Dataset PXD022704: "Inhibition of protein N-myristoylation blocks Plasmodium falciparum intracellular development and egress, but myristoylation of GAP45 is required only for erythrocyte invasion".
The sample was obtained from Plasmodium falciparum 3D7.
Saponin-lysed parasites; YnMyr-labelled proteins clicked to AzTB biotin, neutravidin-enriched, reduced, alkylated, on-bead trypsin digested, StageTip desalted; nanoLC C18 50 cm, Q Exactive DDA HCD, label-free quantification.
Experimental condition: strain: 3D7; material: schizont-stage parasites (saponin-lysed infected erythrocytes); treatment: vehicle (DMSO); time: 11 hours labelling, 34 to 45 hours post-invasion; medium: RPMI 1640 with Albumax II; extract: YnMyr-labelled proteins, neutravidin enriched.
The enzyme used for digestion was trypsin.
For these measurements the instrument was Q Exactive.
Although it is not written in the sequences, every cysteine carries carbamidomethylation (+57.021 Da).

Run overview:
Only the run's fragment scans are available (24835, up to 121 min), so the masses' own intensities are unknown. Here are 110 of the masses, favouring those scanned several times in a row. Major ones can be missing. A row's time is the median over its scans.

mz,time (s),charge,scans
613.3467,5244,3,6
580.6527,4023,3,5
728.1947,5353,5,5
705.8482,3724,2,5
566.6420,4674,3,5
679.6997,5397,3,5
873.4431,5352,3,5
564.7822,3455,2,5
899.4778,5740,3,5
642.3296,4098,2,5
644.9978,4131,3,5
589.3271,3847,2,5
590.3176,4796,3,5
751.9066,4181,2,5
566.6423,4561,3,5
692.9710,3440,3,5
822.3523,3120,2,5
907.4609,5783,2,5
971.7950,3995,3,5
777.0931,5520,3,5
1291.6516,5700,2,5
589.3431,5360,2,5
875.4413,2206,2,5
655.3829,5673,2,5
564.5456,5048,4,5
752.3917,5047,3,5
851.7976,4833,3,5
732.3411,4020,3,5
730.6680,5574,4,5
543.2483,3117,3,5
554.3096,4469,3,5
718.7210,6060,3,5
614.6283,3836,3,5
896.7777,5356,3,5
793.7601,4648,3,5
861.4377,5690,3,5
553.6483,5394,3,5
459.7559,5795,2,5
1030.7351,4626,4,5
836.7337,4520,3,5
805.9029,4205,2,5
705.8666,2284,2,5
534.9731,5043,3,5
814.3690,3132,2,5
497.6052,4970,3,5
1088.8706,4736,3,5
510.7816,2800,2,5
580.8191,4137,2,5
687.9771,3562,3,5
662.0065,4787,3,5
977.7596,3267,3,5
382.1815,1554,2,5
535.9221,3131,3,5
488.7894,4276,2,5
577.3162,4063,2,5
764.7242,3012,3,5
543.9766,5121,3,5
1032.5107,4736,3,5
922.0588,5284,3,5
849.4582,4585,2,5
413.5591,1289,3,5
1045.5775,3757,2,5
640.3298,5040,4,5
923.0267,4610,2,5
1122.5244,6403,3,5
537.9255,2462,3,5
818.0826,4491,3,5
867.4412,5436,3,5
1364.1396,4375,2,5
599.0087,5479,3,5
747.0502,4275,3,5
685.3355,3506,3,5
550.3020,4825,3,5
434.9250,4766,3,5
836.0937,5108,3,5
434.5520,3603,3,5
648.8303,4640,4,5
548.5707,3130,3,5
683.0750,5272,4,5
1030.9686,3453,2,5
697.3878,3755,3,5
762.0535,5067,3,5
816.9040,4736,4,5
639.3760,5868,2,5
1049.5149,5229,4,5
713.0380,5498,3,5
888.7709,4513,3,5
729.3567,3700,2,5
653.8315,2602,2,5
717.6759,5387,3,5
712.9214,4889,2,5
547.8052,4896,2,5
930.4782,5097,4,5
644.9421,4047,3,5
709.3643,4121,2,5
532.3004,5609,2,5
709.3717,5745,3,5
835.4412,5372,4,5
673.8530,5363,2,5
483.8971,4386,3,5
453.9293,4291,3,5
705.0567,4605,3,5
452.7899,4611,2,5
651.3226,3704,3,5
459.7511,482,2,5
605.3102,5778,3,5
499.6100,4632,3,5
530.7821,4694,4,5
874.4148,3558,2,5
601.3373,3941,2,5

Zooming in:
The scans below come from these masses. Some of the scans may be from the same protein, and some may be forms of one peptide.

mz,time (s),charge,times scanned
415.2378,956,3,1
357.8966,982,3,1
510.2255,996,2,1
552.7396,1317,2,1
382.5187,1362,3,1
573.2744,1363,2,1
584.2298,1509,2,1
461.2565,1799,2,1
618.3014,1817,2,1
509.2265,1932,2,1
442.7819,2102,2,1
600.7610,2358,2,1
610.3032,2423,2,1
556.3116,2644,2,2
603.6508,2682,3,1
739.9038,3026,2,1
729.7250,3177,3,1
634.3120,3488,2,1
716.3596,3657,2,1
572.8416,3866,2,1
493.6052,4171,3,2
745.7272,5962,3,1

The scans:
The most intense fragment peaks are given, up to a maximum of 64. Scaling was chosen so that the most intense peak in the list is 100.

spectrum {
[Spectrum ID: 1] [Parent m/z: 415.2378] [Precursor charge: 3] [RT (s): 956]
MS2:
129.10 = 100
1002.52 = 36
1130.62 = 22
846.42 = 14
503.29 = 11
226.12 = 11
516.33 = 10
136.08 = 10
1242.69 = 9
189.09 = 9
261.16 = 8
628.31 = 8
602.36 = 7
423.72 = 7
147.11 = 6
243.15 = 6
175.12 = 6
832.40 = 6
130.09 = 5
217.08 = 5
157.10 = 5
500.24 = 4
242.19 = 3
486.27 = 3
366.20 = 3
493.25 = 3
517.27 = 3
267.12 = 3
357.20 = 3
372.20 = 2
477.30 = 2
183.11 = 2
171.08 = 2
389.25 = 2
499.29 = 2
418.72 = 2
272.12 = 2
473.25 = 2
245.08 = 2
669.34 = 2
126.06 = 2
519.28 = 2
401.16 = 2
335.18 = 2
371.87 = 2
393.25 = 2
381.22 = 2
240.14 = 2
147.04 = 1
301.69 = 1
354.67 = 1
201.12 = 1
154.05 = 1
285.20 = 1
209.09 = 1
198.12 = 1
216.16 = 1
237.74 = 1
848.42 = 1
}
Top candidate: LKGVDEVNKNK - 99%
Fragment assignments:
- 129.10: y1-H2O
- 1002.52: y9
- 1130.62: y10
- 846.42: y7
- 503.29: y4
- 261.16: y2
- 602.36: y5
- 423.72: y7^2
- 147.11: y1
- 243.15: y2-H2O
- 130.09: y1-NH3
- 242.19: b2
- 486.27: y4-NH3
- 366.20: y6^2
- 493.25: y9-NH3^2
- 357.20: y6-H2O^2
- 389.25: y3
- 272.12: internal GVD
- 473.25: y8^2
- 401.16: internal GVDE
- 301.69: y5^2

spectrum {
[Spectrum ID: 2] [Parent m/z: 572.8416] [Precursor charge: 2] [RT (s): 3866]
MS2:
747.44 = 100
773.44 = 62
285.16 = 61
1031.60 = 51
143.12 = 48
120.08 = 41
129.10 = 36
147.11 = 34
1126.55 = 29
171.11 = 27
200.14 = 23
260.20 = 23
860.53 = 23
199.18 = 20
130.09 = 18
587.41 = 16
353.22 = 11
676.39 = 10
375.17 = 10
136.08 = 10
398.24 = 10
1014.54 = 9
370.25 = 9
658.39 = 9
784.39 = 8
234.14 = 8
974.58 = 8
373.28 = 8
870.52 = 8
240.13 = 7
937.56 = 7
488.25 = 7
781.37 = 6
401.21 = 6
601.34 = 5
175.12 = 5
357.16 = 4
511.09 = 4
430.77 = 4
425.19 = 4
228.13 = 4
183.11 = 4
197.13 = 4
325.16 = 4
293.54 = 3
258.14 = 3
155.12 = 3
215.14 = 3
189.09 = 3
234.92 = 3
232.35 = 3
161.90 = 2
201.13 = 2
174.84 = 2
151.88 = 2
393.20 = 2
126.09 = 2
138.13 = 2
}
Top candidate: LGNICTLLLK - 99%
Fragment assignments:
- 747.44: y6
- 285.16: b3
- 1031.60: y9
- 143.12: a2
- 129.10: y1-H2O
- 147.11: y1
- 171.11: b2
- 200.14: internal NI-CO
- 260.20: y2
- 860.53: y7
- 130.09: y1-NH3
- 587.41: y5
- 375.17: internal ICT
- 398.24: b4
- 370.25: a4
- 974.58: y8
- 373.28: y3
- 488.25: internal ICTL
- 357.16: internal ICT-H2O
- 430.77: y7^2
- 228.13: internal NI
- 197.13: internal TL-H2O
- 215.14: internal TL

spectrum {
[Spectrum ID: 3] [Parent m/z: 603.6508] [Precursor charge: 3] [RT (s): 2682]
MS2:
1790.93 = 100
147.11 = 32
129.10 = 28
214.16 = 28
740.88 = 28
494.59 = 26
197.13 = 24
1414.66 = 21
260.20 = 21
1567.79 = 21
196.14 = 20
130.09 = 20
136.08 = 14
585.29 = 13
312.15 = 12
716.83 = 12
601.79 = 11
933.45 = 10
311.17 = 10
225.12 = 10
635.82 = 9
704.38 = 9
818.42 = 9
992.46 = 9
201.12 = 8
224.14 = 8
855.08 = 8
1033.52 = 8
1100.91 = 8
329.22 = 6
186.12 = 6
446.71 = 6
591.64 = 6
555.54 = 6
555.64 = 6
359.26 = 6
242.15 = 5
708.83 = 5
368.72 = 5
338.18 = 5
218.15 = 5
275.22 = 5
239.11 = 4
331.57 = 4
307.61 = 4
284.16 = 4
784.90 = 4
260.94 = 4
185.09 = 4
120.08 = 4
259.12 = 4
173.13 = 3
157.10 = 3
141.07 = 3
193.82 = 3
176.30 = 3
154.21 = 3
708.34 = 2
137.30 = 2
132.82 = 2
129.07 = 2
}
Top candidate: QLSPLTHVDNDETVIK - 99%
Fragment assignments:
- 147.11: y1
- 129.10: y1-H2O
- 214.16: a2
- 740.88: y13^2
- 260.20: y2
- 1567.79: y14
- 130.09: y1-NH3
- 585.29: y10^2
- 312.15: b3-NH3
- 716.83: b13-H2O^2
- 601.79: b11-H2O^2
- 933.45: y8
- 311.17: b3-H2O
- 225.12: b2-NH3
- 635.82: y11^2
- 704.38: y6
- 818.42: y7
- 201.12: internal LS
- 224.14: b2-H2O
- 359.26: y3
- 242.15: b2
- 239.11: internal TH
- 185.09: internal SP
- 173.13: internal LS-CO
- 157.10: internal SP-CO

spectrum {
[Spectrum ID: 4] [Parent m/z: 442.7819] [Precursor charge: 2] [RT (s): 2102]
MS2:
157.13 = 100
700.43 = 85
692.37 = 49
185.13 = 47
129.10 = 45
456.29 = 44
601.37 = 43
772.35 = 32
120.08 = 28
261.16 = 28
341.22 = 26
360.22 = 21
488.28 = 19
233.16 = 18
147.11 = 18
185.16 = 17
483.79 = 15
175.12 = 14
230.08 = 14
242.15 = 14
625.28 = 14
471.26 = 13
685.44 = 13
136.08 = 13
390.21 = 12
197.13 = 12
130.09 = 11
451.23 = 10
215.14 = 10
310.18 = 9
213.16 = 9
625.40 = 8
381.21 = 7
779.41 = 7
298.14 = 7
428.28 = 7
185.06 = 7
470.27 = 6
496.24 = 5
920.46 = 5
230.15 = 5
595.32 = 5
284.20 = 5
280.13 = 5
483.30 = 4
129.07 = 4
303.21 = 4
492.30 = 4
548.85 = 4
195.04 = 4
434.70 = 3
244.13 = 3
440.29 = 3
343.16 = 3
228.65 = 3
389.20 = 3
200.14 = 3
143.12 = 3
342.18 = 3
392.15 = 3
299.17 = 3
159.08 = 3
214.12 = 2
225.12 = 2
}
Top candidate: AIVLQVNK - 99%
Fragment assignments:
- 157.13: a2
- 700.43: y6
- 185.13: b2
- 129.10: y1-H2O
- 601.37: y5
- 261.16: y2
- 341.22: internal VLQ
- 360.22: y3
- 488.28: y4
- 147.11: y1
- 185.16: internal IV-CO
- 242.15: internal LQ
- 471.26: y4-NH3
- 130.09: y1-NH3
- 213.16: internal IV
- 470.27: y4-H2O
- 284.20: b3
- 244.13: y2-NH3
- 440.29: internal VLQV
- 342.18: internal QVN
- 214.12: internal VN

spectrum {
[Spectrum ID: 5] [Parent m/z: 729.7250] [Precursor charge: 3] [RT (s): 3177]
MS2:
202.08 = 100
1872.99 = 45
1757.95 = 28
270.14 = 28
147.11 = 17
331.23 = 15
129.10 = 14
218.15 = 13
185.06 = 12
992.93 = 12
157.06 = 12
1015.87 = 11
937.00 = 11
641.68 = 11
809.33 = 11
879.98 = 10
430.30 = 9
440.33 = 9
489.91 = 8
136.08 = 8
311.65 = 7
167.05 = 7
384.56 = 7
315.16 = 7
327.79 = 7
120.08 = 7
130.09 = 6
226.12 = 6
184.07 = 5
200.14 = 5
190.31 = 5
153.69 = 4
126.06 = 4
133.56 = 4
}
Top candidate: SNLDSSNLNEINKNTLVLAK - 90%
Fragment assignments:
- 202.08: b2
- 1872.99: y17
- 1757.95: y16
- 147.11: y1
- 331.23: y3
- 129.10: y1-H2O
- 218.15: y2
- 185.06: b2-NH3
- 937.00: y17^2
- 430.30: y4
- 315.16: b3
- 130.09: y1-NH3
- 184.07: b2-H2O
- 200.14: y2-H2O

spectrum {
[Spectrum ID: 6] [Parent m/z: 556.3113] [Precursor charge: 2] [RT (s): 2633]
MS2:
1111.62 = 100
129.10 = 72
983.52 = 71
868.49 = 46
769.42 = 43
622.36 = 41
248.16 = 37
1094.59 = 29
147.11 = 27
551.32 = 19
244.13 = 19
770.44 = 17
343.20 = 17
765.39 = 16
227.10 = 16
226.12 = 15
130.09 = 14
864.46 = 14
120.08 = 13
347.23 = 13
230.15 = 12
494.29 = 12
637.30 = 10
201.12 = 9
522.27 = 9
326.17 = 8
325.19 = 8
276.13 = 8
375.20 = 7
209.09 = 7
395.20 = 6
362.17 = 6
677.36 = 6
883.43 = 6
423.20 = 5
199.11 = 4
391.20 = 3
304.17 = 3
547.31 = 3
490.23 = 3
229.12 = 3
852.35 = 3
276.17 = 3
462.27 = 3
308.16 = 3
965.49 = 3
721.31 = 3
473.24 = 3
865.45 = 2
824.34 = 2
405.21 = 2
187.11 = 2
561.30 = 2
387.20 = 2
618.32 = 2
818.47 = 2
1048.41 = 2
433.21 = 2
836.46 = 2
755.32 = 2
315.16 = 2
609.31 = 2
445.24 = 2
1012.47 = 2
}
Top candidate: ALTGFQFSIK - 95%
Fragment assignments:
- 129.10: y1-H2O
- 769.42: y6
- 622.36: y5
- 147.11: y1
- 343.20: b4
- 765.39: b7
- 130.09: y1-NH3
- 120.08: immonium F
- 347.23: y3
- 494.29: y4
- 325.19: b4-H2O
- 423.20: internal FQF
- 547.31: precursor-H2O^2
- 965.49: b9
- 405.21: y7-NH3^2
- 618.32: b6

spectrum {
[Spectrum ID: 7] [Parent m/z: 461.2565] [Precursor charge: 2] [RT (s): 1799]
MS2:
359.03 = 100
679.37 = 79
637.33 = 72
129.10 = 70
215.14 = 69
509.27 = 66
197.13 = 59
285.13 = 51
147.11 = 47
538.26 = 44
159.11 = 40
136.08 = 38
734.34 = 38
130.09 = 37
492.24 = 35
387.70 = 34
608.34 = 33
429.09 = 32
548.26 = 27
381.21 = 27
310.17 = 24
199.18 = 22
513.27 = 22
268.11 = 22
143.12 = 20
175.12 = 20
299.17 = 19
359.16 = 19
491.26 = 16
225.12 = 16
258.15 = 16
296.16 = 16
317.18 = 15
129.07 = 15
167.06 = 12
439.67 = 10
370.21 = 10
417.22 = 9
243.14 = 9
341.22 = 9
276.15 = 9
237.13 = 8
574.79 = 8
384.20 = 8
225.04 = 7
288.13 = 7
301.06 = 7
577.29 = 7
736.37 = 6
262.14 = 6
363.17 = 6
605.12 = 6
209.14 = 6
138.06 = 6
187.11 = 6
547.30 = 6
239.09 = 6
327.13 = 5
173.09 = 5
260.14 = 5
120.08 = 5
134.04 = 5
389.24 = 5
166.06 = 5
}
Top candidate: EIAVQAYK - 98%
Fragment assignments:
- 679.37: y6
- 129.10: y1-H2O
- 215.14: a2
- 509.27: y4
- 147.11: y1
- 136.08: immonium Y
- 130.09: y1-NH3
- 492.24: y4-NH3
- 608.34: y5
- 381.21: y3
- 310.17: y2
- 299.17: internal AVQ
- 491.26: y4-H2O
- 225.12: b2-H2O
- 296.16: b3-H2O
- 370.21: internal AVQA
- 243.14: b2
- 363.17: internal QAY

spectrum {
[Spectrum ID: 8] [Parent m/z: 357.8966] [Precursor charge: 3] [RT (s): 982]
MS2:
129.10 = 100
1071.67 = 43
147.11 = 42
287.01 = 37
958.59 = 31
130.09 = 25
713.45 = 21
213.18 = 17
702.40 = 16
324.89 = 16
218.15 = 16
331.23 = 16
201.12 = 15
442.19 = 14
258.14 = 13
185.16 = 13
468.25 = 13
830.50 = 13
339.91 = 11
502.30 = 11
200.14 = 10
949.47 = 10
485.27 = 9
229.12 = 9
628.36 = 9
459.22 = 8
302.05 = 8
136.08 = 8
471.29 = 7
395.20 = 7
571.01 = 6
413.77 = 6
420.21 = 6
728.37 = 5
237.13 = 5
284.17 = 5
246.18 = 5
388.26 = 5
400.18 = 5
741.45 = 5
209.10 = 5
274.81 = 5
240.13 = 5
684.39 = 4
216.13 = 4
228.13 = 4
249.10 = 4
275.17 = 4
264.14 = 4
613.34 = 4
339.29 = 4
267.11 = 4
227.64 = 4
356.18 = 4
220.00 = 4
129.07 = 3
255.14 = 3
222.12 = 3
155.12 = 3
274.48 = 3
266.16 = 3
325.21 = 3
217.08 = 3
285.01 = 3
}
Top candidate: LKKEEILAK - 99%
Fragment assignments:
- 129.10: y1-H2O
- 1071.67: precursor
- 147.11: y1
- 958.59: y8
- 130.09: y1-NH3
- 713.45: a6
- 702.40: y6
- 218.15: y2
- 331.23: y3
- 201.12: y2-NH3
- 830.50: y7
- 200.14: y2-H2O
- 628.36: b5
- 471.29: y8-NH3^2
- 741.45: b6
- 684.39: y6-H2O

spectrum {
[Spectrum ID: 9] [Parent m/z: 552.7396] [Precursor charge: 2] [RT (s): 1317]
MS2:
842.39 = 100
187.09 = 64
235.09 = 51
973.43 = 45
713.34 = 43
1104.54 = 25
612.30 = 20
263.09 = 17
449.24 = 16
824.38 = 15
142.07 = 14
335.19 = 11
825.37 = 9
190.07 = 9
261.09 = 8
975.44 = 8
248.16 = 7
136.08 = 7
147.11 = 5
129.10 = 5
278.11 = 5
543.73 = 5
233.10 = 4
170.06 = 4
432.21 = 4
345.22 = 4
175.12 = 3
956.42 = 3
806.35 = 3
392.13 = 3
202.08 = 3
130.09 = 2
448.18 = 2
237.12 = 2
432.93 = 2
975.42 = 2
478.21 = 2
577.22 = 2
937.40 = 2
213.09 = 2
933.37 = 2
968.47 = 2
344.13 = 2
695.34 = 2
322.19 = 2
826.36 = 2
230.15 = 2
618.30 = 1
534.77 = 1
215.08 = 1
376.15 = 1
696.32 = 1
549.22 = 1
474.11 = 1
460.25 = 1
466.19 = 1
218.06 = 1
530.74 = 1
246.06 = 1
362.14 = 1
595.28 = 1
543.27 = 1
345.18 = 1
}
Top candidate: MMETYNSTK - 99%
Fragment assignments:
- 842.39: y7
- 235.09: a2
- 973.43: y8
- 713.34: y6
- 612.30: y5
- 263.09: b2
- 449.24: y4
- 824.38: y7-H2O
- 335.19: y3
- 261.09: internal ME
- 248.16: y2
- 136.08: immonium Y
- 147.11: y1
- 129.10: y1-H2O
- 278.11: internal YN
- 233.10: internal ME-CO
- 432.21: y4-NH3
- 392.13: b3
- 202.08: internal NS
- 130.09: y1-NH3
- 478.21: y8-H2O^2
- 344.13: internal MET-H2O
- 695.34: y6-H2O
- 230.15: y2-H2O
- 696.32: y6-NH3
- 466.19: internal TYNS
- 362.14: internal MET
- 595.28: y5-NH3

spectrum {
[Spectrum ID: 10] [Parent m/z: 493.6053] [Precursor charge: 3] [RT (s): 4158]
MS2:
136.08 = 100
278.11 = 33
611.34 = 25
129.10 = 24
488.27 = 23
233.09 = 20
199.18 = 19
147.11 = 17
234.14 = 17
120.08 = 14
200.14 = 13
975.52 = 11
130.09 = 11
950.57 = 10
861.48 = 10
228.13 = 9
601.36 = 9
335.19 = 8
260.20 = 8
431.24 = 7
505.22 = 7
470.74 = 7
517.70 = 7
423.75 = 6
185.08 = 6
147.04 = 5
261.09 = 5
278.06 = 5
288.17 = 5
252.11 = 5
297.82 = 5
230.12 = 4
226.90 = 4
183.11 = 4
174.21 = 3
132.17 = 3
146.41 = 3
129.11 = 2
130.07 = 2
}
Top candidate: YNIINHIYLTSK - 99%
Fragment assignments:
- 136.08: immonium Y
- 278.11: b2
- 611.34: y5
- 129.10: y1-H2O
- 488.27: y8^2
- 147.11: y1
- 234.14: y2
- 200.14: internal NI-CO
- 975.52: y8
- 130.09: y1-NH3
- 861.48: y7
- 228.13: internal NI
- 601.36: y10^2
- 335.19: y3
- 431.24: y7^2
- 261.09: b2-NH3
- 252.11: internal NH

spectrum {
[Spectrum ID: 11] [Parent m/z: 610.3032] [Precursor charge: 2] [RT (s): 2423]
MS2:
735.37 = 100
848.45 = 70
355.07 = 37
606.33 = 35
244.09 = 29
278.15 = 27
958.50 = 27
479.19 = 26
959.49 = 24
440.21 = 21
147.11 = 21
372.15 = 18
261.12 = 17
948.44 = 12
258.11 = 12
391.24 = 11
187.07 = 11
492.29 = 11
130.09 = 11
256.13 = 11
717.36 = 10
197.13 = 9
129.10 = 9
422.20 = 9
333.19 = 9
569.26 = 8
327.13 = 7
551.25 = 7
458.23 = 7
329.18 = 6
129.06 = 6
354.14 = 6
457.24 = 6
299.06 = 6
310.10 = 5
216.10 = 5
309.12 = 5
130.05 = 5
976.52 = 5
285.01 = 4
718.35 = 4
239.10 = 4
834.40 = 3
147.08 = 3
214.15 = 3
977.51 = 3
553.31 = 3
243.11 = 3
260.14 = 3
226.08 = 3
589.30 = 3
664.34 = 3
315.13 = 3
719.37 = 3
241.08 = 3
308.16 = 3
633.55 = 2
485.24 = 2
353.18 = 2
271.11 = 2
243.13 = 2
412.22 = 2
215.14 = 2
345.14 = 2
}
Top candidate: GGEQIENTLMK - 99%
Fragment assignments:
- 735.37: y6
- 848.45: y7
- 606.33: y5
- 244.09: b3
- 278.15: y2
- 958.50: y8-H2O
- 959.49: y8-NH3
- 147.11: y1
- 372.15: b4
- 258.11: internal EQ
- 391.24: y3
- 187.07: internal GE
- 492.29: y4
- 130.09: y1-NH3
- 717.36: y6-H2O
- 197.13: internal TL-H2O
- 129.10: y1-H2O
- 327.13: internal ENT-H2O
- 458.23: internal IENT
- 329.18: internal NTL
- 354.14: b4-H2O
- 457.24: a5
- 216.10: a3
- 976.52: y8
- 718.35: y6-NH3
- 260.14: y2-H2O
- 226.08: b3-H2O
- 589.30: y5-NH3
- 315.13: internal GEQ
- 485.24: b5
- 243.13: internal IE
- 215.14: internal TL
- 345.14: internal ENT

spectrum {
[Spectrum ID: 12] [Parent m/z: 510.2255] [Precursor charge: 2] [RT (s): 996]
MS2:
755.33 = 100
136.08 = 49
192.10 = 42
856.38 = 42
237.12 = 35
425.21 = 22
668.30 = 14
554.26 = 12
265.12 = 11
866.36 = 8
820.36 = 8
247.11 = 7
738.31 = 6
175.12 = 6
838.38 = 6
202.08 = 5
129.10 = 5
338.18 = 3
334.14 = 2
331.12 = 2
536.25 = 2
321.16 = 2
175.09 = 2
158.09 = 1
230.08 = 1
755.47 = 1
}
Top candidate: YTSNESYR - 99%
Fragment assignments:
- 755.33: y6
- 136.08: immonium Y
- 856.38: y7
- 237.12: a2
- 425.21: y3
- 668.30: y5
- 554.26: y4
- 265.12: b2
- 247.11: b2-H2O
- 738.31: y6-NH3
- 175.12: y1
- 202.08: internal SN
- 338.18: y2
- 334.14: b3-H2O
- 331.12: internal SNE
- 536.25: y4-H2O
- 321.16: y2-NH3
- 158.09: y1-NH3

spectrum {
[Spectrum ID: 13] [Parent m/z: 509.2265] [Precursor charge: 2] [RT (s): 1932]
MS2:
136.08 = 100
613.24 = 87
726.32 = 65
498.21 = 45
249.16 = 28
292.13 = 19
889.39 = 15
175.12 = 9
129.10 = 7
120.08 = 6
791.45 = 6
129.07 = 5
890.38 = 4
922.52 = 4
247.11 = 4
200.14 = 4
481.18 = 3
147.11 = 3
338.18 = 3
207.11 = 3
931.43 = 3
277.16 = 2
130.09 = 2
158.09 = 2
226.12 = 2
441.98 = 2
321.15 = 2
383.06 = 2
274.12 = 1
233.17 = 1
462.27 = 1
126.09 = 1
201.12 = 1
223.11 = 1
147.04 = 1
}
Top candidate: GAYIDCYR - 99%
Fragment assignments:
- 136.08: immonium Y
- 613.24: y4
- 726.32: y5
- 498.21: y3
- 249.16: internal YI-CO
- 292.13: b3
- 889.39: y6
- 175.12: y1
- 129.07: b2
- 481.18: y3-NH3
- 338.18: y2
- 277.16: internal YI
- 158.09: y1-NH3
- 321.15: y2-NH3
- 274.12: b3-H2O

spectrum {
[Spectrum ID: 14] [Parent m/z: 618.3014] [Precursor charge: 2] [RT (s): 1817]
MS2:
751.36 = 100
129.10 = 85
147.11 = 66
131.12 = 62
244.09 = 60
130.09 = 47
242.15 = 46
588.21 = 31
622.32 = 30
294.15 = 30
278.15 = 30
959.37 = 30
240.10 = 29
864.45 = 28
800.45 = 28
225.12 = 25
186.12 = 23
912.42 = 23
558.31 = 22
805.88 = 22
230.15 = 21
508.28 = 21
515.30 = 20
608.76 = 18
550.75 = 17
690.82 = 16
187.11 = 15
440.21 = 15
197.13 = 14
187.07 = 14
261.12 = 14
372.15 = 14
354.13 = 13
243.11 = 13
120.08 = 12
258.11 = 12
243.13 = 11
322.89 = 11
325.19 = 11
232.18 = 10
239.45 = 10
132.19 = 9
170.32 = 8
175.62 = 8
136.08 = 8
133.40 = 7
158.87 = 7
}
Relative to scan 11, this peptide measures about 16.00 Da heavier. The peaks in common include scan 11's b3, b4 and y1. Moved by the same mass: that scan's y2 to 294.15, y4 to 508.28, y5 to 622.32, y6 to 751.36, y7 to 864.45.
Top candidate: GGEQIENTLM(+15.99)K - 99%
Fragment assignments:
- 751.36: y6
- 129.10: y1-H2O
- 147.11: y1
- 244.09: b3
- 130.09: y1-NH3
- 622.32: y5
- 294.15: y2
- 864.45: y7
- 800.45: y7-CH4SO
- 230.15: y2-CH4SO
- 508.28: y4
- 372.15: b4

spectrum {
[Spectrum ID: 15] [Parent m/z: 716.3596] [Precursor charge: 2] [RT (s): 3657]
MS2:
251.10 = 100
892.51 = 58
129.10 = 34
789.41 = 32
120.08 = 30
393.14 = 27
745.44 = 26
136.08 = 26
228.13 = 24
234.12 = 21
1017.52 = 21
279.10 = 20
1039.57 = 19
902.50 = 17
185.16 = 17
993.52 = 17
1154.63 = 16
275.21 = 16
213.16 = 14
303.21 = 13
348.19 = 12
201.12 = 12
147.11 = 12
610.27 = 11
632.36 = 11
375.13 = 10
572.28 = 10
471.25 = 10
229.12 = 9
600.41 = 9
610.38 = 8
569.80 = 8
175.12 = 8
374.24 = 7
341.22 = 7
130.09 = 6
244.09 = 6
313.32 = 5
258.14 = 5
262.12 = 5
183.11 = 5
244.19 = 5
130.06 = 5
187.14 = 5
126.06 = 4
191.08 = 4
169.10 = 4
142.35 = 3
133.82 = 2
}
Top candidate: DYNFFIEEVKK - 99%
Fragment assignments:
- 251.10: a2
- 892.51: y7
- 129.10: y1-H2O
- 120.08: immonium F
- 393.14: b3
- 745.44: y6
- 136.08: immonium Y
- 234.12: internal NF-CO
- 279.10: b2
- 1039.57: y8
- 275.21: y2
- 201.12: internal EV-CO
- 147.11: y1
- 632.36: y5
- 375.13: b3-H2O
- 229.12: internal EV
- 130.09: y1-NH3
- 262.12: internal NF

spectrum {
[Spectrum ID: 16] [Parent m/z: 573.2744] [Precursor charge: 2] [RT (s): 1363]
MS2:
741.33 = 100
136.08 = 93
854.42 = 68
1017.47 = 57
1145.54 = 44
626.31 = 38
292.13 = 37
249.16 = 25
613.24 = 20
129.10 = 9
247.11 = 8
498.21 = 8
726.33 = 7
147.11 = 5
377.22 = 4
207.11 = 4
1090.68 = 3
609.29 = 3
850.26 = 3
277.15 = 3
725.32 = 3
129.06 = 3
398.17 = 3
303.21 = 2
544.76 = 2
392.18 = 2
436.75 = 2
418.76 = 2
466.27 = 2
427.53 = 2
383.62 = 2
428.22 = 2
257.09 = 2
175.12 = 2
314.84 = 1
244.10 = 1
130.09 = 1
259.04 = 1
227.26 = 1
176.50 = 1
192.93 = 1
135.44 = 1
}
Relative to scan 13, this peptide measures about 128.10 Da heavier. The peaks in common include that scan's b2 and b3. Shifted by that mass: scan 13's y1 to 303.21 (y2 here), y2 to 466.27 (y3 here), y3 to 626.31 (y4 here), y4 to 741.33 (y5 here), y5 to 854.42 (y6 here).
Top candidate: GAYIDCYRK - 99%
Fragment assignments:
- 741.33: y5
- 136.08: immonium Y
- 854.42: y6
- 1017.47: y7
- 1145.54: precursor
- 626.31: y4
- 292.13: b3
- 249.16: internal YI-CO
- 129.10: y1-H2O
- 147.11: y1
- 609.29: y4-NH3
- 277.15: internal YI
- 129.06: b2
- 303.21: y2
- 544.76: y8^2
- 392.18: internal YID
- 466.27: y3
- 130.09: y1-NH3

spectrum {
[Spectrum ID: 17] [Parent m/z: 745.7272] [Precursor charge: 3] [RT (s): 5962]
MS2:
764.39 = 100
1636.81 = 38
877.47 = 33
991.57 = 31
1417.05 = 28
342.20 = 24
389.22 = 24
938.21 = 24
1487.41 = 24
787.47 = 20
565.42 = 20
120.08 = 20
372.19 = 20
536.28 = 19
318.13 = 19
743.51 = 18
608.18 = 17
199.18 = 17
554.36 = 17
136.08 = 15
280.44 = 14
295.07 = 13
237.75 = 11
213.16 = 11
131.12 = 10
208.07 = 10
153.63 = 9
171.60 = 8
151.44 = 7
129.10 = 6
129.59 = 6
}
Top candidate: none found

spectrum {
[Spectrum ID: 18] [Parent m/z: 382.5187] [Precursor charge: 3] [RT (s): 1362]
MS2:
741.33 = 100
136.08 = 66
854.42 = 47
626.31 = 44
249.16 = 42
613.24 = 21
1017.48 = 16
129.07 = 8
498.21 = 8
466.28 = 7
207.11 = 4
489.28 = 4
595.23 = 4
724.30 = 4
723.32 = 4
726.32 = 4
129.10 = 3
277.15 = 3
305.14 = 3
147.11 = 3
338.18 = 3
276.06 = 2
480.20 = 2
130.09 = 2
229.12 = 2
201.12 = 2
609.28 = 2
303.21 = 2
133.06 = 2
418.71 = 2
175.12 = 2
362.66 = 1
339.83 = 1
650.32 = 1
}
Same neutral mass as scan 16, in a different charge state and at about the same time. Shared peaks include scan 16's b2, y1, y2, y3, y4, y5, y6 and y7.
Top candidate: GAYIDCYRK - 99%
Fragment assignments:
- 741.33: y5
- 136.08: immonium Y
- 854.42: y6
- 626.31: y4
- 249.16: internal YI-CO
- 1017.48: y7
- 129.07: b2
- 466.28: y3
- 595.23: internal DCYR
- 724.30: y5-NH3
- 723.32: y5-H2O
- 129.10: y1-H2O
- 277.15: internal YI
- 305.14: y4-NH3^2
- 147.11: y1
- 276.06: internal DC
- 480.20: internal CYR
- 130.09: y1-NH3
- 229.12: internal ID
- 201.12: internal ID-CO
- 609.28: y4-NH3
- 303.21: y2
- 418.71: y6-H2O^2
- 362.66: y5-NH3^2
- 339.83: y7^3

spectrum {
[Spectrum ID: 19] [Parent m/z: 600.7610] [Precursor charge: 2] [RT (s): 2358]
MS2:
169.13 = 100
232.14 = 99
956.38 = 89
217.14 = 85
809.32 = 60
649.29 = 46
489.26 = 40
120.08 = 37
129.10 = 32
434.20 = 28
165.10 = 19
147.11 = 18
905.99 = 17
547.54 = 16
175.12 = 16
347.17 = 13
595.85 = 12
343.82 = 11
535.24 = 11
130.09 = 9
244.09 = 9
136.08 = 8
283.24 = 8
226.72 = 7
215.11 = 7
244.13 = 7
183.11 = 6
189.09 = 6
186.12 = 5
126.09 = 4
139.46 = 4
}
Top candidate: LMFCNTSN(+0.98)GR - 99%
Fragment assignments:
- 232.14: y2
- 956.38: y8
- 217.14: a2
- 809.32: y7
- 649.29: y6
- 120.08: immonium F
- 434.20: y4
- 175.12: y1
- 347.17: y3
- 535.24: y5

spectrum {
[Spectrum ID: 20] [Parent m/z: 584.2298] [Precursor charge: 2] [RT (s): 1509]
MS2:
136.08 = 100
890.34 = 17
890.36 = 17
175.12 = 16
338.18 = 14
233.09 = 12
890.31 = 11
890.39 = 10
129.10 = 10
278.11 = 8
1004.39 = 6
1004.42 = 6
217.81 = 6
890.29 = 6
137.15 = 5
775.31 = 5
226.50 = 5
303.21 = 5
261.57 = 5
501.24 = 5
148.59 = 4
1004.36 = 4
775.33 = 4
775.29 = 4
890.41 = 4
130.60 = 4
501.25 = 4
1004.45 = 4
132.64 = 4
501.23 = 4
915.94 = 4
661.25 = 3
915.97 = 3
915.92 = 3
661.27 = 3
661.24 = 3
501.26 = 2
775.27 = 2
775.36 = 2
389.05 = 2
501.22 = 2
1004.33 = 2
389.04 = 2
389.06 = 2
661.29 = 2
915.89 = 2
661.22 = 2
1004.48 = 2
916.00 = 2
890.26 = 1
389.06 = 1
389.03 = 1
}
Top candidate: YNDNCYYR - 99%
Fragment assignments:
- 136.08: immonium Y
- 890.34: y6
- 175.12: y1
- 338.18: y2
- 278.11: b2
- 1004.39: y7
- 775.31: y5
- 501.24: y3
- 661.27: y4

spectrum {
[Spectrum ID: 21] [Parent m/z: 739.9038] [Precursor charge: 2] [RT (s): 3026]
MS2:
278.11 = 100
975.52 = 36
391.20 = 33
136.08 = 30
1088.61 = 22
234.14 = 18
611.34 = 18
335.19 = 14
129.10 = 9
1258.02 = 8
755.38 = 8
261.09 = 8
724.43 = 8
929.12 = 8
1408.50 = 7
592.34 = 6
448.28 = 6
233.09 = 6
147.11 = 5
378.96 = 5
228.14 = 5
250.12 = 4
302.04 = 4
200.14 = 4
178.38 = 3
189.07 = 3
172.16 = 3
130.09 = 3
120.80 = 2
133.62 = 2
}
The same neutral mass as scan 10, in a different charge state, but 19 min earlier. The peaks in common include that scan's b2, y1, y2, y3, y5 and y8.
Top candidate: YNIINHIYLTSK - 99%
Fragment assignments:
- 278.11: b2
- 975.52: y8
- 391.20: b3
- 136.08: immonium Y
- 1088.61: y9
- 234.14: y2
- 611.34: y5
- 335.19: y3
- 129.10: y1-H2O
- 755.38: b6
- 261.09: b2-NH3
- 724.43: y6
- 592.34: y10-H2O^2
- 448.28: y4
- 147.11: y1
- 228.14: internal NI
- 250.12: a2
- 200.14: internal NI-CO
- 130.09: y1-NH3

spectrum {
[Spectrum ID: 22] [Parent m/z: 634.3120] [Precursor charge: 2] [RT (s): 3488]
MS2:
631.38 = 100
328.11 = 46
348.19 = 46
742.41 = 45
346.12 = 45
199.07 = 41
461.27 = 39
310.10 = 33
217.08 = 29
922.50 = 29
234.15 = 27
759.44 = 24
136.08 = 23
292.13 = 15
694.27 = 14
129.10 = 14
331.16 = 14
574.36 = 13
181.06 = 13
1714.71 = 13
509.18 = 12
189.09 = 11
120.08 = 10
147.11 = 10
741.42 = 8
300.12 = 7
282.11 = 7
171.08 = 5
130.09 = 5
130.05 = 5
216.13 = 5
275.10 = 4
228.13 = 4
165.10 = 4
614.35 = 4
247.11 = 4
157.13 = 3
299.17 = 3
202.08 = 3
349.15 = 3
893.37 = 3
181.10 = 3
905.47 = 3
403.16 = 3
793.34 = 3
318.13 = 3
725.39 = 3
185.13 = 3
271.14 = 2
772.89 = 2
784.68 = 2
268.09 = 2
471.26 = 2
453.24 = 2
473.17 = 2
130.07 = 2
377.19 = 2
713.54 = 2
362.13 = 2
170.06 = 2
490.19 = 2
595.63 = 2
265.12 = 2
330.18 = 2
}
Top candidate: (+42.01)-SSEYQGLLNSK - 99%
Fragment assignments:
- 631.38: y6
- 328.11: b3-H2O
- 348.19: y3
- 742.41: y7-NH3
- 346.12: b3
- 199.07: b2-H2O
- 461.27: y4
- 217.08: b2
- 922.50: y8
- 234.15: y2
- 759.44: y7
- 136.08: immonium Y
- 292.13: internal YQ
- 694.27: b6
- 129.10: y1-H2O
- 331.16: y3-NH3
- 574.36: y5
- 509.18: b4
- 189.09: a2
- 147.11: y1
- 741.42: y7-H2O
- 130.09: y1-NH3
- 130.05: b1
- 216.13: y2-H2O
- 228.13: internal LN
- 614.35: y6-NH3
- 299.17: internal QGL
- 202.08: internal NS
- 349.15: internal YQG
- 905.47: y8-NH3
- 318.13: a3
- 453.24: y8-NH3^2
- 330.18: y3-H2O

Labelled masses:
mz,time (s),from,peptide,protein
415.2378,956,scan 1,LKGVDEVNKNK,Acyl-CoA synthetase (Q8I6Z1)
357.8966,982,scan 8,LKKEEILAK,Tudor staphylococcal nuclease (Q8II01)
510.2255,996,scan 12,YTSNESYR,"Peroxisome assembly protein 22, putative (Q8IHP2)"
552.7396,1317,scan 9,MMETYNSTK,Acyl-CoA synthetase (Q8I6Z1)
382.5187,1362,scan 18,GAYIDCYRK,COPI associated protein (Q8IM01)
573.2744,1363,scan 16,GAYIDCYRK,COPI associated protein (Q8IM01)
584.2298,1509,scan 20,YNDNCYYR,Tudor staphylococcal nuclease (Q8II01)
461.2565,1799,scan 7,EIAVQAYK,Tudor staphylococcal nuclease (Q8II01)
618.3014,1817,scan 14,GGEQIENTLM(+15.99)K,COPI associated protein (Q8IM01)
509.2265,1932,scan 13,GAYIDCYR,COPI associated protein (Q8IM01)
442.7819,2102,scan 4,AIVLQVNK,Tudor staphylococcal nuclease (Q8II01)
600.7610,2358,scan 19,LMFCNTSN(+0.98)GR,"Peroxisome assembly protein 22, putative (Q8IHP2)"
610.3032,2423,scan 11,GGEQIENTLMK,COPI associated protein (Q8IM01)
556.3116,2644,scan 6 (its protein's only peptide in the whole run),ALTGFQFSIK,"Heat shock protein 40, type II (Q8I489) (rests on one peptide)"
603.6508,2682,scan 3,QLSPLTHVDNDETVIK,"Peroxisome assembly protein 22, putative (Q8IHP2)"
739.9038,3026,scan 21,YNIINHIYLTSK,Acyl-CoA synthetase (Q8I6Z1)
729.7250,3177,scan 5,SNLDSSNLNEINKNTLVLAK,Tudor staphylococcal nuclease (Q8II01)
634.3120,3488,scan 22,(+42.01)-SSEYQGLLNSK,COPI associated protein (Q8IM01)
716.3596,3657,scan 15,DYNFFIEEVKK,Acyl-CoA synthetase (Q8I6Z1)
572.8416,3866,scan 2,LGNICTLLLK,Tudor staphylococcal nuclease (Q8II01)
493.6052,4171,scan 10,YNIINHIYLTSK,Acyl-CoA synthetase (Q8I6Z1)
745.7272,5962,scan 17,unknown,-

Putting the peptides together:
- Scans 1, 9, 10, 15 and 21: 4 peptides of Acyl-CoA synthetase (PF3D7_0731600, Q8I6Z1). These scans cover residues 670-678, 682-693, 715-725 and 731-741 of its 811 residues.
- Scans 2, 4, 5, 7, 8 and 20: 6 peptides of Tudor staphylococcal nuclease (PF3D7_1136300, Q8II01). These scans cover residues 350-359, 771-778, 912-947 and 1072-1080 of its 1098 residues.
- Scans 3, 12 and 19: 3 peptides of Peroxisome assembly protein 22, putative (PF3D7_1147900, Q8IHP2). These scans cover residues 52-59, 142-151 and 157-172 of its 217 residues.
- Scans 11, 13, 14, 16, 18 and 22: 4 peptides of COPI associated protein (PF3D7_1409400, Q8IM01). These scans cover residues 2-12, 30-40 and 189-197 of its 262 residues.